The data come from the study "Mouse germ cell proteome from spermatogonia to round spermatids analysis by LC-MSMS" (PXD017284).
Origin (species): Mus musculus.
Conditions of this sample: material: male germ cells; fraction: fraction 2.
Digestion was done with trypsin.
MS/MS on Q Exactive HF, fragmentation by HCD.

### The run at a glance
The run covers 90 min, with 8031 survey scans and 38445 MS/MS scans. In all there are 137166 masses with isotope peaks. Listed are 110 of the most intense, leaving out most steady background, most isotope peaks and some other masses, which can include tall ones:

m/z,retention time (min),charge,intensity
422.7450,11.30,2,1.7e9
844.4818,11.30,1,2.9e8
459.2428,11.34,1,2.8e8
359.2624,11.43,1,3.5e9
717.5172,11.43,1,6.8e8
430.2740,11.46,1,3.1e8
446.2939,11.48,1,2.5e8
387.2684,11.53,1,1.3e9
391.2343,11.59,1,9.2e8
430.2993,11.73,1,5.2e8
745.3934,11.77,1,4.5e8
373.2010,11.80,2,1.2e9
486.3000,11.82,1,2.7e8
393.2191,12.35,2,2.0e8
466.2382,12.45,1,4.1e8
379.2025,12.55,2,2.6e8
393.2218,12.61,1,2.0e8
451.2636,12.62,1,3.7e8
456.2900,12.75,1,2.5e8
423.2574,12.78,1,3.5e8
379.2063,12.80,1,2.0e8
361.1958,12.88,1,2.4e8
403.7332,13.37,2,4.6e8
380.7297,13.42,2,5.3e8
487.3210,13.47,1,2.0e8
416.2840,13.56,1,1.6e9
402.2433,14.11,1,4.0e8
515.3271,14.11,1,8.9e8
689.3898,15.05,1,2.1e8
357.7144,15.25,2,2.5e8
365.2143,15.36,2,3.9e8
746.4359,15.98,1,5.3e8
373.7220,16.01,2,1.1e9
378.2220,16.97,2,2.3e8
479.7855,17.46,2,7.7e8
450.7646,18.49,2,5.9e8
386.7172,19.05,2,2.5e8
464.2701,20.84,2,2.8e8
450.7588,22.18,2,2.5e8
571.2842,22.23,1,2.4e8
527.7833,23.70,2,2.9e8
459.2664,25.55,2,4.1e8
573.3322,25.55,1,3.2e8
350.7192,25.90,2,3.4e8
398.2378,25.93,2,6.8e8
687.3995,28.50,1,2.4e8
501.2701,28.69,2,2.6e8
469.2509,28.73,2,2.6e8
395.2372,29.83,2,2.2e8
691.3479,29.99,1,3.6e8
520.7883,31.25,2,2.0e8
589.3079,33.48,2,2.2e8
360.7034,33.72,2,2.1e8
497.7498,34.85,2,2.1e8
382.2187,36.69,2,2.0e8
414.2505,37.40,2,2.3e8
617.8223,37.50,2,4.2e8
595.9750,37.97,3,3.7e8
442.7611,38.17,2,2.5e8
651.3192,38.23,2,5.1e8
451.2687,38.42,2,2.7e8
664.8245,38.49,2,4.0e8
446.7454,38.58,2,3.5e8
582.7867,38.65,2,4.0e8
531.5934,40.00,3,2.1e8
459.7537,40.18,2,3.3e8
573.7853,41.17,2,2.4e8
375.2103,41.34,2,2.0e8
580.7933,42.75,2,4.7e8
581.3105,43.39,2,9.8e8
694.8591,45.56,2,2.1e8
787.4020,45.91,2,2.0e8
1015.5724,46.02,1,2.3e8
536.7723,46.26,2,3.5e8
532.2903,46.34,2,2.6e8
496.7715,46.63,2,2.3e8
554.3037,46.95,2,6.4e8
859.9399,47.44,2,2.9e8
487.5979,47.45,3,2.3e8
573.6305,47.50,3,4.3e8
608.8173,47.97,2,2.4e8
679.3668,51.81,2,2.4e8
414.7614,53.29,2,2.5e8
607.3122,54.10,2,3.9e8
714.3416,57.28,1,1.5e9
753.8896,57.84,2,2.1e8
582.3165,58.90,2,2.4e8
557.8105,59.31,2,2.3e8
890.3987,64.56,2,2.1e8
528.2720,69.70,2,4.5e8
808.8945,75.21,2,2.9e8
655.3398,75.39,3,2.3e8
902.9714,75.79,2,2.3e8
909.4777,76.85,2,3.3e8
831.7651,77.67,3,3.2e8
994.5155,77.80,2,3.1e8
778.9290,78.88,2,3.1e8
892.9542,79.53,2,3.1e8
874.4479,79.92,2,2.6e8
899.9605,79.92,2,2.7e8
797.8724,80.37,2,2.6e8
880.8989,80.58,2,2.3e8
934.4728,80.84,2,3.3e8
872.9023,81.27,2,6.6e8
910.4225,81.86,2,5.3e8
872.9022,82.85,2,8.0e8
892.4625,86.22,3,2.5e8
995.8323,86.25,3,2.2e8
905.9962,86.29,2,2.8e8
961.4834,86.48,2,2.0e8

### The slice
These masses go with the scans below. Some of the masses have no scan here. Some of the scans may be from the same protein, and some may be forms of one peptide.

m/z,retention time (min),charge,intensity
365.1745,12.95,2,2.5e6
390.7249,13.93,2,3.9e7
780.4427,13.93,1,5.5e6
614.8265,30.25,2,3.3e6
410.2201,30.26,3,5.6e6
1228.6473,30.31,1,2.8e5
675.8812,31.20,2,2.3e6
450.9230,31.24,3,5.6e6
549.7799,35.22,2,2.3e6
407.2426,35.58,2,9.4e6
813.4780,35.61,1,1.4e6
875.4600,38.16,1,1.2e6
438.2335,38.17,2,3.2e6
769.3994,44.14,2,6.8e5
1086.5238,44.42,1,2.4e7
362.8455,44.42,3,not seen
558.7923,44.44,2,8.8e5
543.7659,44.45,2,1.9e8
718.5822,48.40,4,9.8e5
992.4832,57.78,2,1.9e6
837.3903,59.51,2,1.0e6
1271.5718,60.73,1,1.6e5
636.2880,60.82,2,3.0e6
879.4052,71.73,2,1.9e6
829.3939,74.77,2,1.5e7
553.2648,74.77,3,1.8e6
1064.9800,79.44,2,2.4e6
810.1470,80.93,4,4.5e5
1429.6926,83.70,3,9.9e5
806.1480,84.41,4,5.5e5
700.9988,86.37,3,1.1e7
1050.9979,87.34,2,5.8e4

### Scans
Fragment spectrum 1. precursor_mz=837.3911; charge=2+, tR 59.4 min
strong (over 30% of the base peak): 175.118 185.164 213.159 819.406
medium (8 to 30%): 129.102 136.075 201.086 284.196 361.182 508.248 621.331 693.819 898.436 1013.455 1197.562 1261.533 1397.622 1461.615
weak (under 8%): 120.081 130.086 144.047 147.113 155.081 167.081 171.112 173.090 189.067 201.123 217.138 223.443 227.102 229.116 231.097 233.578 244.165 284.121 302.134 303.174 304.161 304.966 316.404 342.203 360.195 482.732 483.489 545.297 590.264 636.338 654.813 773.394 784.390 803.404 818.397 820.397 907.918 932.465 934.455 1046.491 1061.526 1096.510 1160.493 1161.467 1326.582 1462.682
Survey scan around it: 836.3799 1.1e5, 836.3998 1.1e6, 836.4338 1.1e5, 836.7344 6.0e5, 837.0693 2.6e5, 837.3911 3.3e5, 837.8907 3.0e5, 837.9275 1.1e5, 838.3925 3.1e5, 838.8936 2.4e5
Fragment matches:
175.118: y1
304.161: y2
361.182: y3
508.248: y4
621.331: y5
784.390: y6
898.436: y7
1013.455: y8
1160.493: y9
1261.533: y10
1461.615: y12
213.159: b2
284.196: b3
1326.582: y11-64
1397.622: y12-64
185.164: a2
171.112: internal-VA
173.090: internal-AE-28
201.086: internal-AE
231.097: internal-ET
284.121: internal-AET-18
302.134: internal-AET
120.081: immonium F
136.075: immonium Y
Top candidate: IVAETM(ox)DNYLFGER
Confidence in the match: very high, 99%

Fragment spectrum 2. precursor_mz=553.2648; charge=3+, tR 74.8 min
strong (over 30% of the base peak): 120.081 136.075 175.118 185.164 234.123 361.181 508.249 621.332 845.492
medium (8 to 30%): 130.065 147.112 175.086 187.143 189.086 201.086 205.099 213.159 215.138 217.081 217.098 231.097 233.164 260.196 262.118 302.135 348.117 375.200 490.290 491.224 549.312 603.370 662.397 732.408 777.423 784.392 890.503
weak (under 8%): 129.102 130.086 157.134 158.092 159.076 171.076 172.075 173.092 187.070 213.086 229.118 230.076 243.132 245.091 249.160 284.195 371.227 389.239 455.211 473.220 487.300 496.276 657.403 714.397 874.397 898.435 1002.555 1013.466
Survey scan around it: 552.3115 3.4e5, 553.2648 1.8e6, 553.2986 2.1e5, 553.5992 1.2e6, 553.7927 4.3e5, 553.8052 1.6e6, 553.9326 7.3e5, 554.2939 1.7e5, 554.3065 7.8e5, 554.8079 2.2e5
Relative to scan 1, the neutral mass is about 16.00 Da lighter. Recurring here: scan 1's b3, y1, y3, y4, y5, y6, y7 and y8.
Fragment matches:
175.118: y1
361.181: y3
508.249: y4
621.332: y5
784.392: y6
898.435: y7
1013.466: y8
213.159: b2
284.195: b3
874.397: b8
158.092: y1-17
491.224: y4-17
496.276: b5-18
185.164: a2
159.076: internal-GE-28
173.092: internal-AE-28
187.070: internal-GE
201.086: internal-AE
213.086: internal-ET-18
230.076: internal-DN
231.097: internal-ET
302.135: internal-AET
120.081: immonium F
136.075: immonium Y
Top candidate: IVAETMDNYLFGER
Confidence in the match: very high, 99%
Probably mixed in: NFLELTELK/2 at m/z 553.81, with y1 147.112, y2 260.196, b2 262.118, b3 375.200, y3 389.239, y5 603.370, y6 732.408, y7 845.492

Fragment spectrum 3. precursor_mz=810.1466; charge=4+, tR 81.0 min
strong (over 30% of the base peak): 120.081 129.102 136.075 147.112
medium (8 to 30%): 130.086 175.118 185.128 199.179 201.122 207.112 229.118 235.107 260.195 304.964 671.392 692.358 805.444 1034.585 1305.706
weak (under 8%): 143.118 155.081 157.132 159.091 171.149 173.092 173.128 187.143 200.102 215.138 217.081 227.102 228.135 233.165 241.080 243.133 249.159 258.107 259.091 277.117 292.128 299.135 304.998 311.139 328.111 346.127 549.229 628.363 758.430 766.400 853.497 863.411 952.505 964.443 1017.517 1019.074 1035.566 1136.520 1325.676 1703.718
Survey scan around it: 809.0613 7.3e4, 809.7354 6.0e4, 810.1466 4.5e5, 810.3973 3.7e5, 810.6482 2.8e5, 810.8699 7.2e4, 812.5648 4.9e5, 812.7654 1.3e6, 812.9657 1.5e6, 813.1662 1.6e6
Fragment matches:
147.112: y1
260.195: y2
692.358: y6
805.444: y7
952.505: y8
185.128: b2
671.392: b6
758.430: b7
1034.585: b9
1325.676: b11
129.102: y1-18
130.086: y1-17
628.363: y6-64
853.497: b8-18
157.132: a2
173.128: internal-SL-28
201.122: internal-SL
217.081: internal-SE
228.135: internal-QV
229.118: internal-VE
241.080: internal-EE-18
258.107: internal-EQ
259.091: internal-EE
277.117: internal-EF
292.128: internal-YQ
120.081: immonium F
136.075: immonium Y
Top candidate: LAHHLVSLYYQSEEQVEEEFLDM(ox)AVLK at M+1
Confidence in the match: high, 90%

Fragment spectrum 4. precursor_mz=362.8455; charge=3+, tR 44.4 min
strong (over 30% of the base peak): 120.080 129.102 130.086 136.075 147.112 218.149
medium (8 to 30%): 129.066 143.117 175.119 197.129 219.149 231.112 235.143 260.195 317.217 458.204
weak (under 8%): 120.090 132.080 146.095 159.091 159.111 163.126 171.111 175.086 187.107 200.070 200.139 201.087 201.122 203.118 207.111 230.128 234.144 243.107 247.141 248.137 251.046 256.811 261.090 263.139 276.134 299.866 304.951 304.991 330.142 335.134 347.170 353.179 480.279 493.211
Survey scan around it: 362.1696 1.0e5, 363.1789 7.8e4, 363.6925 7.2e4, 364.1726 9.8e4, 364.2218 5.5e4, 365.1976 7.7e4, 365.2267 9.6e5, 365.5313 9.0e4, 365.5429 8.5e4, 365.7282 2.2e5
Fragment matches:
147.112: y1
218.149: y2
317.217: y3
159.111: y3^2
480.279: y4
276.134: b2
347.170: b3
129.102: y1-18
130.086: y1-17
200.139: y2-18
201.122: y2-17
330.142: b3-17
458.204: b4-18
248.137: a2
143.117: internal-VA-28
171.111: internal-VA
201.087: internal-AE
235.143: internal-YV-28
261.090: internal-EM
263.139: internal-YV
120.080: immonium F
136.075: immonium Y
Top candidate: QFAEMYVAK
Confidence in the match: very high, 99%

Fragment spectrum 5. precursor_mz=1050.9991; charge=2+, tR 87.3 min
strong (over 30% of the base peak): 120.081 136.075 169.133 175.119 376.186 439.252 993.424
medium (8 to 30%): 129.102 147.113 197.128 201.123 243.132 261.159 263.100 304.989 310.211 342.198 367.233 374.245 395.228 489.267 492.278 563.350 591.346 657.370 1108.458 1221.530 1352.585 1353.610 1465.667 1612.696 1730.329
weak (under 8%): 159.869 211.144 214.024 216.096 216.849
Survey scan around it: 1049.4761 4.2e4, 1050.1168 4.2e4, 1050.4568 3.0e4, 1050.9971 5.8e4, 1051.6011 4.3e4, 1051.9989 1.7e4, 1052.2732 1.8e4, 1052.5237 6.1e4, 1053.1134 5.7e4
Fragment matches:
175.119: y1
993.424: y8
1108.458: y9
1221.530: y10
1352.585: y11
1465.667: y12
263.100: b2
376.186: b3
489.267: b4
261.159: internal-IF
374.245: internal-LIF
120.081: immonium F
136.075: immonium Y
Top candidate: FDLIFLMLDPQDEAYDR
Confidence in the match: very high, 99%

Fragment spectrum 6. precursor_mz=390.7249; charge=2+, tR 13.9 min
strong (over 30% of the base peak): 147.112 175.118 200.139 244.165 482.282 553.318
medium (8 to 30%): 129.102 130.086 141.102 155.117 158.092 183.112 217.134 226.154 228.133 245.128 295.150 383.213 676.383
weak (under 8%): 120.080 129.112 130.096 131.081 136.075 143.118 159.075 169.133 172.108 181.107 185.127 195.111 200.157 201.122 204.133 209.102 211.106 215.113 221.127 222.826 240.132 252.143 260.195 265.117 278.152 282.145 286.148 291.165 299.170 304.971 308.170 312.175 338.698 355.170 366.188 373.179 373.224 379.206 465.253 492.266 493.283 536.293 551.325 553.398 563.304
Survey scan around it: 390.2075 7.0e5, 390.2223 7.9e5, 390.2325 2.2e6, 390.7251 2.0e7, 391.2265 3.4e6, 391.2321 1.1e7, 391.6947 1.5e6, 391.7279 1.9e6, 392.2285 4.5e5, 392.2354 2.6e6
Fragment matches:
175.118: y1
312.175: y2
383.213: y3
482.282: y4
553.318: y5
228.133: b2
299.170: b3
158.092: y1-17
295.150: y2-17
366.188: y3-17
465.253: y4-17
536.293: y5-17
211.106: b2-17
282.145: b3-17
200.139: a2
181.107: internal-AH-28
185.127: internal-IA
209.102: internal-AH
308.170: internal-VAH
379.206: internal-AVAH
129.112: immonium R
Top candidate: NIAVAHR
Confidence in the match: high, 95%

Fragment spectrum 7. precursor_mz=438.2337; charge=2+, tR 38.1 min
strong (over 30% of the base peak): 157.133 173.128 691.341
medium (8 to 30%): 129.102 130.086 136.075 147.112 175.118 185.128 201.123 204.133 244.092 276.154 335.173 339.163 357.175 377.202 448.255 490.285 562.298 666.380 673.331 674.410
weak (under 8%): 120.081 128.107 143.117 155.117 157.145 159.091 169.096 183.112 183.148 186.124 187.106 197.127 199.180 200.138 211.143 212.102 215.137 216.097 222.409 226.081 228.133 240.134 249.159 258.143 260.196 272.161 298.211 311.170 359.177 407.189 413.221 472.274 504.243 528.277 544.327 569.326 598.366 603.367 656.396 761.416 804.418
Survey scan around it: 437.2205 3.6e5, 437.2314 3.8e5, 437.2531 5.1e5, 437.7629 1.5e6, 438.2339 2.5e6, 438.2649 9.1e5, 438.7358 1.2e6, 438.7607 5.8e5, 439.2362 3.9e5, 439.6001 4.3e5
Fragment matches:
147.112: y1
204.133: y2
335.173: y3
448.255: y4
562.298: y5
691.341: y6
804.418: y7
185.128: b2
129.102: y1-18
130.086: y1-17
186.124: y2-18
187.106: y2-17
673.331: y6-18
157.133: a2
339.163: internal-IEN-18
357.175: internal-IEN
Top candidate: AIENLMGK
Confidence in the match: very high, 99%
Probably mixed in: TVALLTEK/2 at m/z 437.76, with b2 201.123, b3 272.161, y2 276.154, y3 377.202, y4 490.285, y5 603.367

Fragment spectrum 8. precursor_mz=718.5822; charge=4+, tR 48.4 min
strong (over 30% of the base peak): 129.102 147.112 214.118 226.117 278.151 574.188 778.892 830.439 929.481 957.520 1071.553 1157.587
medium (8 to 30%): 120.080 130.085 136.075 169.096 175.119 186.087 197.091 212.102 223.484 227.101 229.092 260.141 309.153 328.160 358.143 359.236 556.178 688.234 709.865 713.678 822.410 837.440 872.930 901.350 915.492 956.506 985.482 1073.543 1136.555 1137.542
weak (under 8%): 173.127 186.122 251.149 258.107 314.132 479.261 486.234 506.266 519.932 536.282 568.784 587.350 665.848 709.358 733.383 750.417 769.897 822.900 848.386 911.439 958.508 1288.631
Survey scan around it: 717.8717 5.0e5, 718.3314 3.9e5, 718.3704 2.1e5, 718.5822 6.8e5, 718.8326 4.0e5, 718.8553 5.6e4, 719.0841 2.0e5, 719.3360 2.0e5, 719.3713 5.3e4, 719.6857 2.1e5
Fragment matches:
175.119: y1
359.236: y3
587.350: y5
750.417: y6
837.440: y7
1071.553: y9
536.282: y9^2
665.848: y11^2
778.892: y13^2
822.410: y14^2
872.930: y15^2
985.482: y17^2
848.386: y23^3
214.118: b2
328.160: b3
901.350: b9
733.383: y6-17
956.506: y8-18
769.897: y13-18^2
197.091: b2-17
186.122: a2
212.102: internal-PGG
314.132: internal-SPE
358.143: internal-PEM
486.234: internal-PEMK
574.188: internal-PGGC(cam)SD
136.075: immonium Y
Top candidate: VNNPGGC(cam)SDPQTSPEMKPHSYLDAIR at M+1
Confidence in the match: very high, 99%

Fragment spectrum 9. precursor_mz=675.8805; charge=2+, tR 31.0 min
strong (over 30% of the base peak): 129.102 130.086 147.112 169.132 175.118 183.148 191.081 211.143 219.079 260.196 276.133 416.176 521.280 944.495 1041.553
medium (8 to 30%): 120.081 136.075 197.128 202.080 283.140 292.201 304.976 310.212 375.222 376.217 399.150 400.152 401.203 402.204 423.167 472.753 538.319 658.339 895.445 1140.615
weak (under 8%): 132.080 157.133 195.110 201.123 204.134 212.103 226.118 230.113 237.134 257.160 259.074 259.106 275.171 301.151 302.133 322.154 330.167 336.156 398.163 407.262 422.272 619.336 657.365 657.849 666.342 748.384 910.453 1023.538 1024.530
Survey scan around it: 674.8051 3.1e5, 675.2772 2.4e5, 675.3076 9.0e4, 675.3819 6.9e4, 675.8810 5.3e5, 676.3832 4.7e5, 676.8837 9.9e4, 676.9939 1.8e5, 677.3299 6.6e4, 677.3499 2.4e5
Fragment matches:
147.112: y1
275.171: y2
376.217: y3
748.384: y6
944.495: y8
472.753: y8^2
1041.553: y9
521.280: y9^2
1140.615: y10
619.336: y11^2
211.143: b2
310.212: b3
407.262: b4
129.102: y1-18
130.086: y1-17
257.160: y2-18
1023.538: y9-18
1024.530: y9-17
292.201: b3-18
183.148: a2
169.132: internal-PV-28
195.110: internal-PP
197.128: internal-PV
212.103: internal-TQ-18
230.113: internal-TQ
422.272: internal-PPVK
666.342: internal-PPVKED
Top candidate: LPVPPVKEDTQK
Confidence in the match: very high, 99%

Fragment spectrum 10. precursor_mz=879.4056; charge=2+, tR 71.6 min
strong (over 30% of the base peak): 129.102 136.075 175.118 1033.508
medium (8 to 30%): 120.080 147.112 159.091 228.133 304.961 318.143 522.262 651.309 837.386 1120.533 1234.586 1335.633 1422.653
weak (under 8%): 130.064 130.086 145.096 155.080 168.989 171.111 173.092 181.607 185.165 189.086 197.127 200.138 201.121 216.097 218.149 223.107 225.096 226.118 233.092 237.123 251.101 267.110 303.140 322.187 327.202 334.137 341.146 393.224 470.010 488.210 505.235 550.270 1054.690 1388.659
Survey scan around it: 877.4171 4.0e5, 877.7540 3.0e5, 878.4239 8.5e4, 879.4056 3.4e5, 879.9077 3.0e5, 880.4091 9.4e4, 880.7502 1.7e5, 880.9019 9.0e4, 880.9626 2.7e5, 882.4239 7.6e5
Fragment matches:
175.118: y1
322.187: y2
393.224: y3
522.262: y4
651.309: y5
837.386: y6
1033.508: y8
1120.533: y9
1234.586: y10
1335.633: y11
1422.653: y12
173.092: b2
505.235: y4-17
155.080: b2-18
318.143: b3-18
145.096: a2
189.086: internal-ST
197.127: internal-PV
216.097: internal-TN
223.107: internal-YS-28
233.092: internal-YS-18
251.101: internal-YS
120.080: immonium F
136.075: immonium Y
159.091: immonium W
Top candidate: ATYSTNSPVWEEAFR
Confidence in the match: very high, 99%

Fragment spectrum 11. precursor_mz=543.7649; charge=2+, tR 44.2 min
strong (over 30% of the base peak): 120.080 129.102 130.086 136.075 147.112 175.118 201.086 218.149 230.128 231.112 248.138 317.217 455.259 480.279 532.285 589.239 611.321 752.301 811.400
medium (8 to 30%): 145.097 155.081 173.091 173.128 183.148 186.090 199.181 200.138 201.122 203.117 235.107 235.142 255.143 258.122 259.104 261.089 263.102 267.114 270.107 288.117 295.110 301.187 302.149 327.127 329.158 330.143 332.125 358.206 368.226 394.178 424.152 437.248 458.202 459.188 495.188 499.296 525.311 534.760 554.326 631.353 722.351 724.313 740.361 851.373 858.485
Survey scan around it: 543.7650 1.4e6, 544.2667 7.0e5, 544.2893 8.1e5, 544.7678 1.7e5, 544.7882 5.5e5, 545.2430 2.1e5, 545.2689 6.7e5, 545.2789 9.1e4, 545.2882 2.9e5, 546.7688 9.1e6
Same neutral mass as scan 4, in a different charge state and at about the same time. Recurring here: that scan's y1, y2, y3 and y4.
Fragment matches:
147.112: y1
218.149: y2
317.217: y3
480.279: y4
611.321: y5
740.361: y6
811.400: y7
129.102: y1-18
130.086: y1-17
200.138: y2-18
201.122: y2-17
722.351: y6-18
258.122: b2-18
259.104: b2-17
329.158: b3-18
330.143: b3-17
458.202: b4-18
459.188: b4-17
589.239: b5-18
752.301: b6-18
851.373: b7-18
248.138: a2
534.760: p-18^2
201.086: internal-AE
261.089: internal-EM
267.114: internal-MY-28
295.110: internal-MY
332.125: internal-AEM
394.178: internal-MYV
424.152: internal-EMY
495.188: internal-AEMY
120.080: immonium F
136.075: immonium Y
Top candidate: QFAEMYVAK
Confidence in the match: very high, 99%
Probably mixed in: ATDFVVPGPGK/2 at m/z 544.29, with b2 173.091, b3 288.117, y3 301.187, y4 358.206, y5 455.259, y6 554.326

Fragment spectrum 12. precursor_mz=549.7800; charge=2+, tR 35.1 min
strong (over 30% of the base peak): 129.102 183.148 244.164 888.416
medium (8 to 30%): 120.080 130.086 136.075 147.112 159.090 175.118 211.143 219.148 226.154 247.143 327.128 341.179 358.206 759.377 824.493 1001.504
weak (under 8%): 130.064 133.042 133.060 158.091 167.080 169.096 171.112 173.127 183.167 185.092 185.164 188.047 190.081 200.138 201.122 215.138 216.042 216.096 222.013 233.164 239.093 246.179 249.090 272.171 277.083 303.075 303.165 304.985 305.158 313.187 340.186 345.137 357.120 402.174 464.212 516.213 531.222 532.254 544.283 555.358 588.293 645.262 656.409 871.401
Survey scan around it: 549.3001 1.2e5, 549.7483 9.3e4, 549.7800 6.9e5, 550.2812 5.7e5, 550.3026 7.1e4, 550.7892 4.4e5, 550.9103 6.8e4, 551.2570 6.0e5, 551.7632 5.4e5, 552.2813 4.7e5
Fragment matches:
147.112: y1
244.164: y2
358.206: y3
544.283: y4
759.377: y6
888.416: y7
1001.504: y8
211.143: b2
340.186: b3
129.102: y1-18
130.086: y1-17
226.154: y2-18
341.179: y3-17
183.148: a2
216.096: internal-SQ
327.128: internal-ESQ-18
345.137: internal-ESQ
402.174: internal-SQW
159.090: immonium W
Top candidate: PIESQWNPK
Confidence in the match: very high, 99%

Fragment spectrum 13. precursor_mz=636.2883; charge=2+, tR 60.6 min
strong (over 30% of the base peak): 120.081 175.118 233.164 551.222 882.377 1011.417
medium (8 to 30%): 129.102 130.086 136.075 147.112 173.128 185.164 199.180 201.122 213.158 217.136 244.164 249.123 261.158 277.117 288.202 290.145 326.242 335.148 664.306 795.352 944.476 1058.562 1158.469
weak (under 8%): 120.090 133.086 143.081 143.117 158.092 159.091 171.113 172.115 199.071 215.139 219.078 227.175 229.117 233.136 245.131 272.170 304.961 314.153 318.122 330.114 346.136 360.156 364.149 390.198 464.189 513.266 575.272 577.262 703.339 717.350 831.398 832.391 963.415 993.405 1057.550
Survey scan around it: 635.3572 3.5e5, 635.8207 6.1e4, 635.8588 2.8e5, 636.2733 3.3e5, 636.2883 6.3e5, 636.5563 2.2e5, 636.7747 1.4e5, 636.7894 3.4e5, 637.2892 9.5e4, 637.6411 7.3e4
Fragment matches:
175.118: y1
335.148: y2
464.189: y3
551.222: y4
664.306: y5
795.352: y6
882.377: y7
1011.417: y8
261.158: b2
390.198: b3
158.092: y1-17
318.122: y2-17
993.405: y8-18
703.339: b6-18
233.164: a2
173.128: internal-LS-28
201.122: internal-LS
217.136: internal-ML-28
219.078: internal-SM
245.131: internal-ML
249.123: internal-FE-28
277.117: internal-FE
346.136: internal-FES-18
364.149: internal-FES
120.081: immonium F
Top candidate: LFESMLSEC(cam)R
Confidence in the match: very high, 99%

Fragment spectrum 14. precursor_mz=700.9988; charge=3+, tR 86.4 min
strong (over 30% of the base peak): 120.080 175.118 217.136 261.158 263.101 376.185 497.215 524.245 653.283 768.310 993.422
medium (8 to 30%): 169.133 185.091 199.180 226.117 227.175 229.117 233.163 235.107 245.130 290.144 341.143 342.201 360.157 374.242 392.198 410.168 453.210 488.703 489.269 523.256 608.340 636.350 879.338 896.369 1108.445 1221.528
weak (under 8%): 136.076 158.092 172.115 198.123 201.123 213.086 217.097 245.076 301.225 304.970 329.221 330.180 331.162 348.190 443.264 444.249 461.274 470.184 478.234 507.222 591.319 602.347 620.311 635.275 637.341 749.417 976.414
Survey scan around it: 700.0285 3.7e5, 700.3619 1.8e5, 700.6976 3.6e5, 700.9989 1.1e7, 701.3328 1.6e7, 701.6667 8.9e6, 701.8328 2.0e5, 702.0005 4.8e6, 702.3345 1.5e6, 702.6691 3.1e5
The same neutral mass as scan 5, at another charge. Recurring here: that scan's b2, b3, b4, y1, y8, y9 and y10.
Fragment matches:
175.118: y1
290.144: y2
453.210: y3
524.245: y4
653.283: y5
768.310: y6
896.369: y7
993.422: y8
497.215: y8^2
1108.445: y9
1221.528: y10
263.101: b2
376.185: b3
489.269: b4
749.417: b6
158.092: y1-17
507.222: y4-17
635.275: y5-18
879.338: y7-17
488.703: y8-17^2
235.107: a2
348.190: a3
461.274: a4
185.091: internal-DP-28
198.123: internal-PQ-28
199.180: internal-LI-28
201.123: internal-DL-28
213.086: internal-DP
217.136: internal-LM-28
226.117: internal-PQ
227.175: internal-LI
229.117: internal-DL
233.163: internal-IF-28
245.076: internal-DE
245.130: internal-LM
261.158: internal-IF
341.143: internal-DPQ
342.201: internal-DLI
360.157: internal-MLD
374.242: internal-LIF
392.198: internal-FLM
470.184: internal-PQDE
120.080: immonium F
136.076: immonium Y
Top candidate: FDLIFLMLDPQDEAYDR
Confidence in the match: very high, 99%

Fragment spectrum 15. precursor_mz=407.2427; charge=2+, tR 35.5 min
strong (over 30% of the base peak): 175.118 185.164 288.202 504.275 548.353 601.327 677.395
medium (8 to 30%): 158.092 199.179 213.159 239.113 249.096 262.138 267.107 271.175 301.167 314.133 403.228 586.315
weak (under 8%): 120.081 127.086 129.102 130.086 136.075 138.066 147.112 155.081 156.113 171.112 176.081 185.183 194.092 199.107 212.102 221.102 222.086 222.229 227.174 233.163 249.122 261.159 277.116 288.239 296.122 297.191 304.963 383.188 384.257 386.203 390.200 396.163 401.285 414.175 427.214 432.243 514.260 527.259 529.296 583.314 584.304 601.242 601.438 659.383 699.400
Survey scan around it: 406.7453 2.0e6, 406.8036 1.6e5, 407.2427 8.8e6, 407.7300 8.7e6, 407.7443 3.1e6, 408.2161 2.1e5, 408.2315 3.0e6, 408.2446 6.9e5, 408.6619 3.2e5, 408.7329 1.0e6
Fragment matches:
175.118: y1
288.202: y2
403.228: y3
504.275: y4
601.327: y5
301.167: y5^2
213.159: b2
158.092: y1-17
271.175: y2-17
386.203: y3-17
583.314: y5-18
584.304: y5-17
185.164: a2
171.112: internal-PT-28
199.107: internal-PT
296.122: internal-PTD-18
314.133: internal-PTD
427.214: internal-PTDL
Top candidate: LVPTDLR
Confidence in the match: very high, 99%

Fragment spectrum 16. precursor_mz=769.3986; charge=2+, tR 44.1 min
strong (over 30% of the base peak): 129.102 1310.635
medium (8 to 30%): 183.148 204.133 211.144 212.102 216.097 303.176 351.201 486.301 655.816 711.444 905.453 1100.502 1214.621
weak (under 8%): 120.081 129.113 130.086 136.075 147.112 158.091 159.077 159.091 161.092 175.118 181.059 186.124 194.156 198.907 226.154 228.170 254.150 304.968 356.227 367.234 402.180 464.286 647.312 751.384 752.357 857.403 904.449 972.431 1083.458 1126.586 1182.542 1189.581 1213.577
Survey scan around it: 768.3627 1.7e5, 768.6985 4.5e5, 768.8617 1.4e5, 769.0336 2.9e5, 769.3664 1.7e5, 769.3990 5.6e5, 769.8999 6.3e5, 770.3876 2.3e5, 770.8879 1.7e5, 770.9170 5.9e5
Fragment matches:
147.112: y1
204.133: y2
351.201: y3
464.286: y4
857.403: y7
972.431: y8
1100.502: y9
1213.577: y10
1310.635: y11
655.816: y11^2
228.170: b2
129.102: y1-18
130.086: y1-17
186.124: y2-18
1083.458: y9-17
647.312: y11-17^2
211.144: b2-17
120.081: immonium F
Top candidate: VKPLQDQNELFGK + a sodium ion in place of a proton (+21.982 Da) (site open)
Confidence in the match: high, 90%

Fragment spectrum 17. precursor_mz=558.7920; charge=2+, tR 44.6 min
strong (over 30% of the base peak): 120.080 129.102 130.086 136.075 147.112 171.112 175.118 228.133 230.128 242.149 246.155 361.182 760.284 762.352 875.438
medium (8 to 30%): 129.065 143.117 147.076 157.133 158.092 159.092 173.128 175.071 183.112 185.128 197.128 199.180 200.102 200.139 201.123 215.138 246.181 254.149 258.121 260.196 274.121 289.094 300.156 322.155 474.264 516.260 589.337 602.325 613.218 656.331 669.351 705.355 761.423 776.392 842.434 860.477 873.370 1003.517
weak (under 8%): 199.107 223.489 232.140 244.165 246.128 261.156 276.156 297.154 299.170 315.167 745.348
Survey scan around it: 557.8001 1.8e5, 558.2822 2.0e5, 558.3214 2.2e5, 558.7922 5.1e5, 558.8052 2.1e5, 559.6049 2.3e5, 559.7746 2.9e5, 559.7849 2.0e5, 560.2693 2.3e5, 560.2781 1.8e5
Fragment matches:
175.118: y1
246.155: y2
361.182: y3
474.264: y4
602.325: y5
762.352: y6
875.438: y7
129.065: b2
242.149: b3
158.092: y1-17
300.156: internal-LN(deam)A
Top candidate: AGIIC(cam)QLN(deam)AR
Confidence in the match: very high, 99%

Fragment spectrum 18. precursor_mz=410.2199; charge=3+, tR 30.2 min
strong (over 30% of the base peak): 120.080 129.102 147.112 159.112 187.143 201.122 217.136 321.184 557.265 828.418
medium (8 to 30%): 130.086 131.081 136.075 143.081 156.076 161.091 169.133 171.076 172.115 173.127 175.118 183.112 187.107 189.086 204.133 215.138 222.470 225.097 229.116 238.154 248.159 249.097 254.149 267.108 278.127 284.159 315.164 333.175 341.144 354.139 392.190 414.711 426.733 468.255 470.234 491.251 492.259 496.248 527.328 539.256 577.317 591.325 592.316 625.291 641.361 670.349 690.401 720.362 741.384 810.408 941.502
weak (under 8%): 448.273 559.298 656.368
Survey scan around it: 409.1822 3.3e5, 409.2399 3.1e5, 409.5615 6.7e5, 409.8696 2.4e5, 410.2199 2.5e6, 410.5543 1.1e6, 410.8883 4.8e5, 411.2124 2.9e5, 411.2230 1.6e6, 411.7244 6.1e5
Fragment matches:
147.112: y1
204.133: y2
333.175: y3
470.234: y4
557.265: y5
670.349: y6
741.384: y7
828.418: y8
414.711: y8^2
941.502: y9
187.107: b2
129.102: y1-18
130.086: y1-17
315.164: y3-18
539.256: y5-18
810.408: y8-18
159.112: a2
354.139: internal-SHE
Top candidate: VSTISALSHEGK
Confidence in the match: very high, 99%

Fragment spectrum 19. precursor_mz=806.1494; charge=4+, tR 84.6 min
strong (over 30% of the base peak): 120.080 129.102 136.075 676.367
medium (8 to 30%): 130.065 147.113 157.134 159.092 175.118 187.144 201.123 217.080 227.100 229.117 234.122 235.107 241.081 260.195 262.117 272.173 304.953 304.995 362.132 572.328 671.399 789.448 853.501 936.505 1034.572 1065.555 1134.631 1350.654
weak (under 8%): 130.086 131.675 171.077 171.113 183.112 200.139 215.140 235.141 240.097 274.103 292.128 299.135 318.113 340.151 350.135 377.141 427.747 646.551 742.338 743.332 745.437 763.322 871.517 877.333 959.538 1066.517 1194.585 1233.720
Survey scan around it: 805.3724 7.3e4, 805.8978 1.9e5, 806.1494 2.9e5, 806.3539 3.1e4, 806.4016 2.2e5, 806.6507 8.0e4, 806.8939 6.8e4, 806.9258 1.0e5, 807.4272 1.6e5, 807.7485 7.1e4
Fragment matches:
147.113: y1
260.195: y2
676.367: y6
789.448: y7
936.505: y8
1065.555: y9
1194.585: y10
572.328: b5
671.399: b6
871.517: b8
1034.572: b9
129.102: y1-18
130.086: y1-17
853.501: b8-18
157.134: a2
171.113: internal-AV
183.112: internal-SL-18
201.123: internal-SL
217.080: internal-SE
229.117: internal-VE
292.128: internal-YQ
120.080: immonium F
136.075: immonium Y
Top candidate: LAHHLVSLYYQSEEQVEEEFLDMAVLK at M+1
Confidence in the match: high, 90%

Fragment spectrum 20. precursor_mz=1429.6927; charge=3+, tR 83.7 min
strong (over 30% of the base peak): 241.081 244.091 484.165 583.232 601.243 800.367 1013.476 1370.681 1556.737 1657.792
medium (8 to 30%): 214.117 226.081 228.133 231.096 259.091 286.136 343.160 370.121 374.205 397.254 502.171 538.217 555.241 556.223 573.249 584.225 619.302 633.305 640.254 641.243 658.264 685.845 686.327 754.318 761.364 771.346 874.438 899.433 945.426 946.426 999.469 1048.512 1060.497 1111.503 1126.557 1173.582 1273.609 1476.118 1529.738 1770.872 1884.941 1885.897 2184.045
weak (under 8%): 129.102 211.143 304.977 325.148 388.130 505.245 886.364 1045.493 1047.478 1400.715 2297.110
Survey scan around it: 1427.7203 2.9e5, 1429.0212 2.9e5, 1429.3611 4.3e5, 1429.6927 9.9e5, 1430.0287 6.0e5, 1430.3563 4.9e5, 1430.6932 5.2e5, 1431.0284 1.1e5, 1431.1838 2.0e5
Fragment matches:
397.254: y3
686.327: y5
800.367: y6
899.433: y7
1013.476: y8
1126.557: y9
1370.681: y11
685.845: y11^2
1556.737: y13
1657.792: y14
1770.872: y15
2184.045: y19
259.091: b2
388.130: b3
502.171: b4
601.243: b5
658.264: b6
771.346: b7
886.364: b8
999.469: b9
129.102: y1-18
241.081: b2-18
370.121: b3-18
484.165: b4-18
583.232: b5-18
640.254: b6-18
641.243: b6-17
754.318: b7-17
231.096: a2
573.249: a5
211.143: internal-PL
214.117: internal-NV
226.081: internal-EN-18
228.133: internal-IN
244.091: internal-EN
286.136: internal-GID
325.148: internal-ENV-18
343.160: internal-ENV
374.205: internal-PLY
505.245: internal-PLYM
633.305: internal-PLYMQ
761.364: internal-PLYMQQ
Top candidate: EEENVGIDITQPLYMQQLGEINITGEPFLNVNC(cam)EHIK at M+2
Confidence in the match: high, 85%
Next best: another sequence or form [very low, 15%]

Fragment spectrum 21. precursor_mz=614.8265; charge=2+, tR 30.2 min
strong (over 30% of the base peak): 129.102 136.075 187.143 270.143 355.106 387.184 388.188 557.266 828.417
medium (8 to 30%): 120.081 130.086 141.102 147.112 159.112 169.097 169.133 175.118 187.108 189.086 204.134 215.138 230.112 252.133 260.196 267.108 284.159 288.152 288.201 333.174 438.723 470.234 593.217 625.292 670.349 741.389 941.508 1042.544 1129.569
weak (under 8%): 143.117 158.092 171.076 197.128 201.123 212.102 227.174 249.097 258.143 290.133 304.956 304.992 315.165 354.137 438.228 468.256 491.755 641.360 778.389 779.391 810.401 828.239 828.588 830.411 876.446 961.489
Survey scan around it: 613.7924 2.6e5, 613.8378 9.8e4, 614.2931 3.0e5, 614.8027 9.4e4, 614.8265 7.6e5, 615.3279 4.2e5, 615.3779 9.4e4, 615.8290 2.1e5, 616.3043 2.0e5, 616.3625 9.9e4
Same neutral mass as scan 18, in a different charge state and at about the same time. Recurring here: scan 18's y2, y3, y4, y5, y6, y7, y8 and y9.
Fragment matches:
147.112: y1
204.134: y2
333.174: y3
470.234: y4
557.266: y5
670.349: y6
741.389: y7
828.417: y8
941.508: y9
1042.544: y10
1129.569: y11
187.108: b2
288.152: b3
129.102: y1-18
130.086: y1-17
315.165: y3-18
810.401: y8-18
169.097: b2-18
270.143: b3-18
159.112: a2
171.076: internal-ST-18
187.143: internal-TI-28
189.086: internal-ST
197.128: internal-TI-18
201.123: internal-IS
215.138: internal-TI
249.097: internal-HE-18
267.108: internal-HE
354.137: internal-SHE
Top candidate: VSTISALSHEGK
Confidence in the match: very high, 99%

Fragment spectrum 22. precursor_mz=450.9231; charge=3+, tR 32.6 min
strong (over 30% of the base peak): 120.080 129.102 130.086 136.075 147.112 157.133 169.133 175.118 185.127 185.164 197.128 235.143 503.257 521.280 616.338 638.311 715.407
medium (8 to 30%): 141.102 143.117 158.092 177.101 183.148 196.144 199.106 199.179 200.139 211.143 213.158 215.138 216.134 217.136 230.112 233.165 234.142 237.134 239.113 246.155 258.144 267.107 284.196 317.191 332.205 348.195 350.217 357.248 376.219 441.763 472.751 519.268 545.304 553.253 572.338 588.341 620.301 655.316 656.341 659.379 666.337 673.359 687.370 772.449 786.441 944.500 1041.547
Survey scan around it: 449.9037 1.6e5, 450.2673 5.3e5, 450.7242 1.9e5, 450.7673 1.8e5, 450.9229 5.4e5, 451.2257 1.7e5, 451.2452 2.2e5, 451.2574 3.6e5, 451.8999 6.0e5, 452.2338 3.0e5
Same neutral mass as scan 9, in a different charge state, but 2 min later. Recurring here: scan 9's b2, y1, y3, y8, y8^2, y9 and y9^2.
Fragment matches:
147.112: y1
376.219: y3
944.500: y8
472.751: y8^2
1041.547: y9
521.280: y9^2
211.143: b2
129.102: y1-18
130.086: y1-17
258.144: y2-17
183.148: a2
Top candidate: LPVPPVKEDTQK
Confidence in the match: high, 90%

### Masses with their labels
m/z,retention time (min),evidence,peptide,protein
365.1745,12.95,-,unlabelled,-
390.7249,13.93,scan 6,NIAVAHR,Nifk
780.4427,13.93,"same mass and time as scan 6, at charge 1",NIAVAHR,Nifk
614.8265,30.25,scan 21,VSTISALSHEGK,Rsf1
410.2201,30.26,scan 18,VSTISALSHEGK,Rsf1
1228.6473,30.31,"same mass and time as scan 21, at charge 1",VSTISALSHEGK,Rsf1
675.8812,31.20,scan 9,LPVPPVKEDTQK,Nifk
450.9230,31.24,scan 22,LPVPPVKEDTQK,Nifk
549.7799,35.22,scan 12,PIESQWNPK,Mcm4
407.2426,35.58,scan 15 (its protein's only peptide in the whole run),LVPTDLR,Nudt14 (rests on one peptide)
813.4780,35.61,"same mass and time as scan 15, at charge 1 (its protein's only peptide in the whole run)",LVPTDLR,Nudt14 (rests on one peptide)
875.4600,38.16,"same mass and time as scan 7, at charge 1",AIENLMGK,Rsf1
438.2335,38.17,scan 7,AIENLMGK,Rsf1
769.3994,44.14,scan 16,VKPLQDQNELFGK with a sodium ion in place of a proton (+21.982 Da); the site is not settled,Sf3a3
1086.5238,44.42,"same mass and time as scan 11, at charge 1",QFAEMYVAK,Eef2
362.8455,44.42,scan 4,QFAEMYVAK,Eef2
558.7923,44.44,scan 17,AGIIC(cam)QLN(deam)AR,Mcm4
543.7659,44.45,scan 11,QFAEMYVAK,Eef2
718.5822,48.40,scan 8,VNNPGGC(cam)SDPQTSPEMKPHSYLDAIR at M+1,Mkrn2
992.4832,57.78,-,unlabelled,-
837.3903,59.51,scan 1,IVAETM(ox)DNYLFGER,Nifk
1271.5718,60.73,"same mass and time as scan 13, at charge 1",LFESMLSEC(cam)R,Srp68
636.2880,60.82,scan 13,LFESMLSEC(cam)R,Srp68
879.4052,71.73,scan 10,ATYSTNSPVWEEAFR,Esyt1
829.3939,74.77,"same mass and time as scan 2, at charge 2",IVAETMDNYLFGER,Nifk
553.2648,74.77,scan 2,IVAETMDNYLFGER,Nifk
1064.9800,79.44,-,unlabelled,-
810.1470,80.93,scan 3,LAHHLVSLYYQSEEQVEEEFLDM(ox)AVLK at M+1,Mcm4
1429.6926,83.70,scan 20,EEENVGIDITQPLYMQQLGEINITGEPFLNVNC(cam)EHIK at M+2,Mcm4
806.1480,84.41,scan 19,LAHHLVSLYYQSEEQVEEEFLDMAVLK at M+1,Mcm4
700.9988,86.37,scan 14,FDLIFLMLDPQDEAYDR,Mcm4
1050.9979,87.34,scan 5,FDLIFLMLDPQDEAYDR,Mcm4

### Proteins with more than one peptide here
- Scans 1, 2, 6, 9 and 22: 3 peptides of MKI67 FHA domain-interacting nucleolar phosphoprotein (Nifk, Q91VE6). These scans cover residues 103-116, 197-203 and 287-298 of its 317 residues.
- Scans 3, 5, 12, 14, 17, 19 and 20: 5 peptides of DNA replication licensing factor MCM4 (Mcm4, P49717). These scans cover residues 179-215, 600-609, 618-626, 643-659 and 661-687 of its 862 residues.
- Scans 7, 18 and 21: 2 peptides of Remodeling and spacing factor 1 (Rsf1, E9PWW9). These scans cover residues 432-443 and 1379-1386 of its 1441 residues.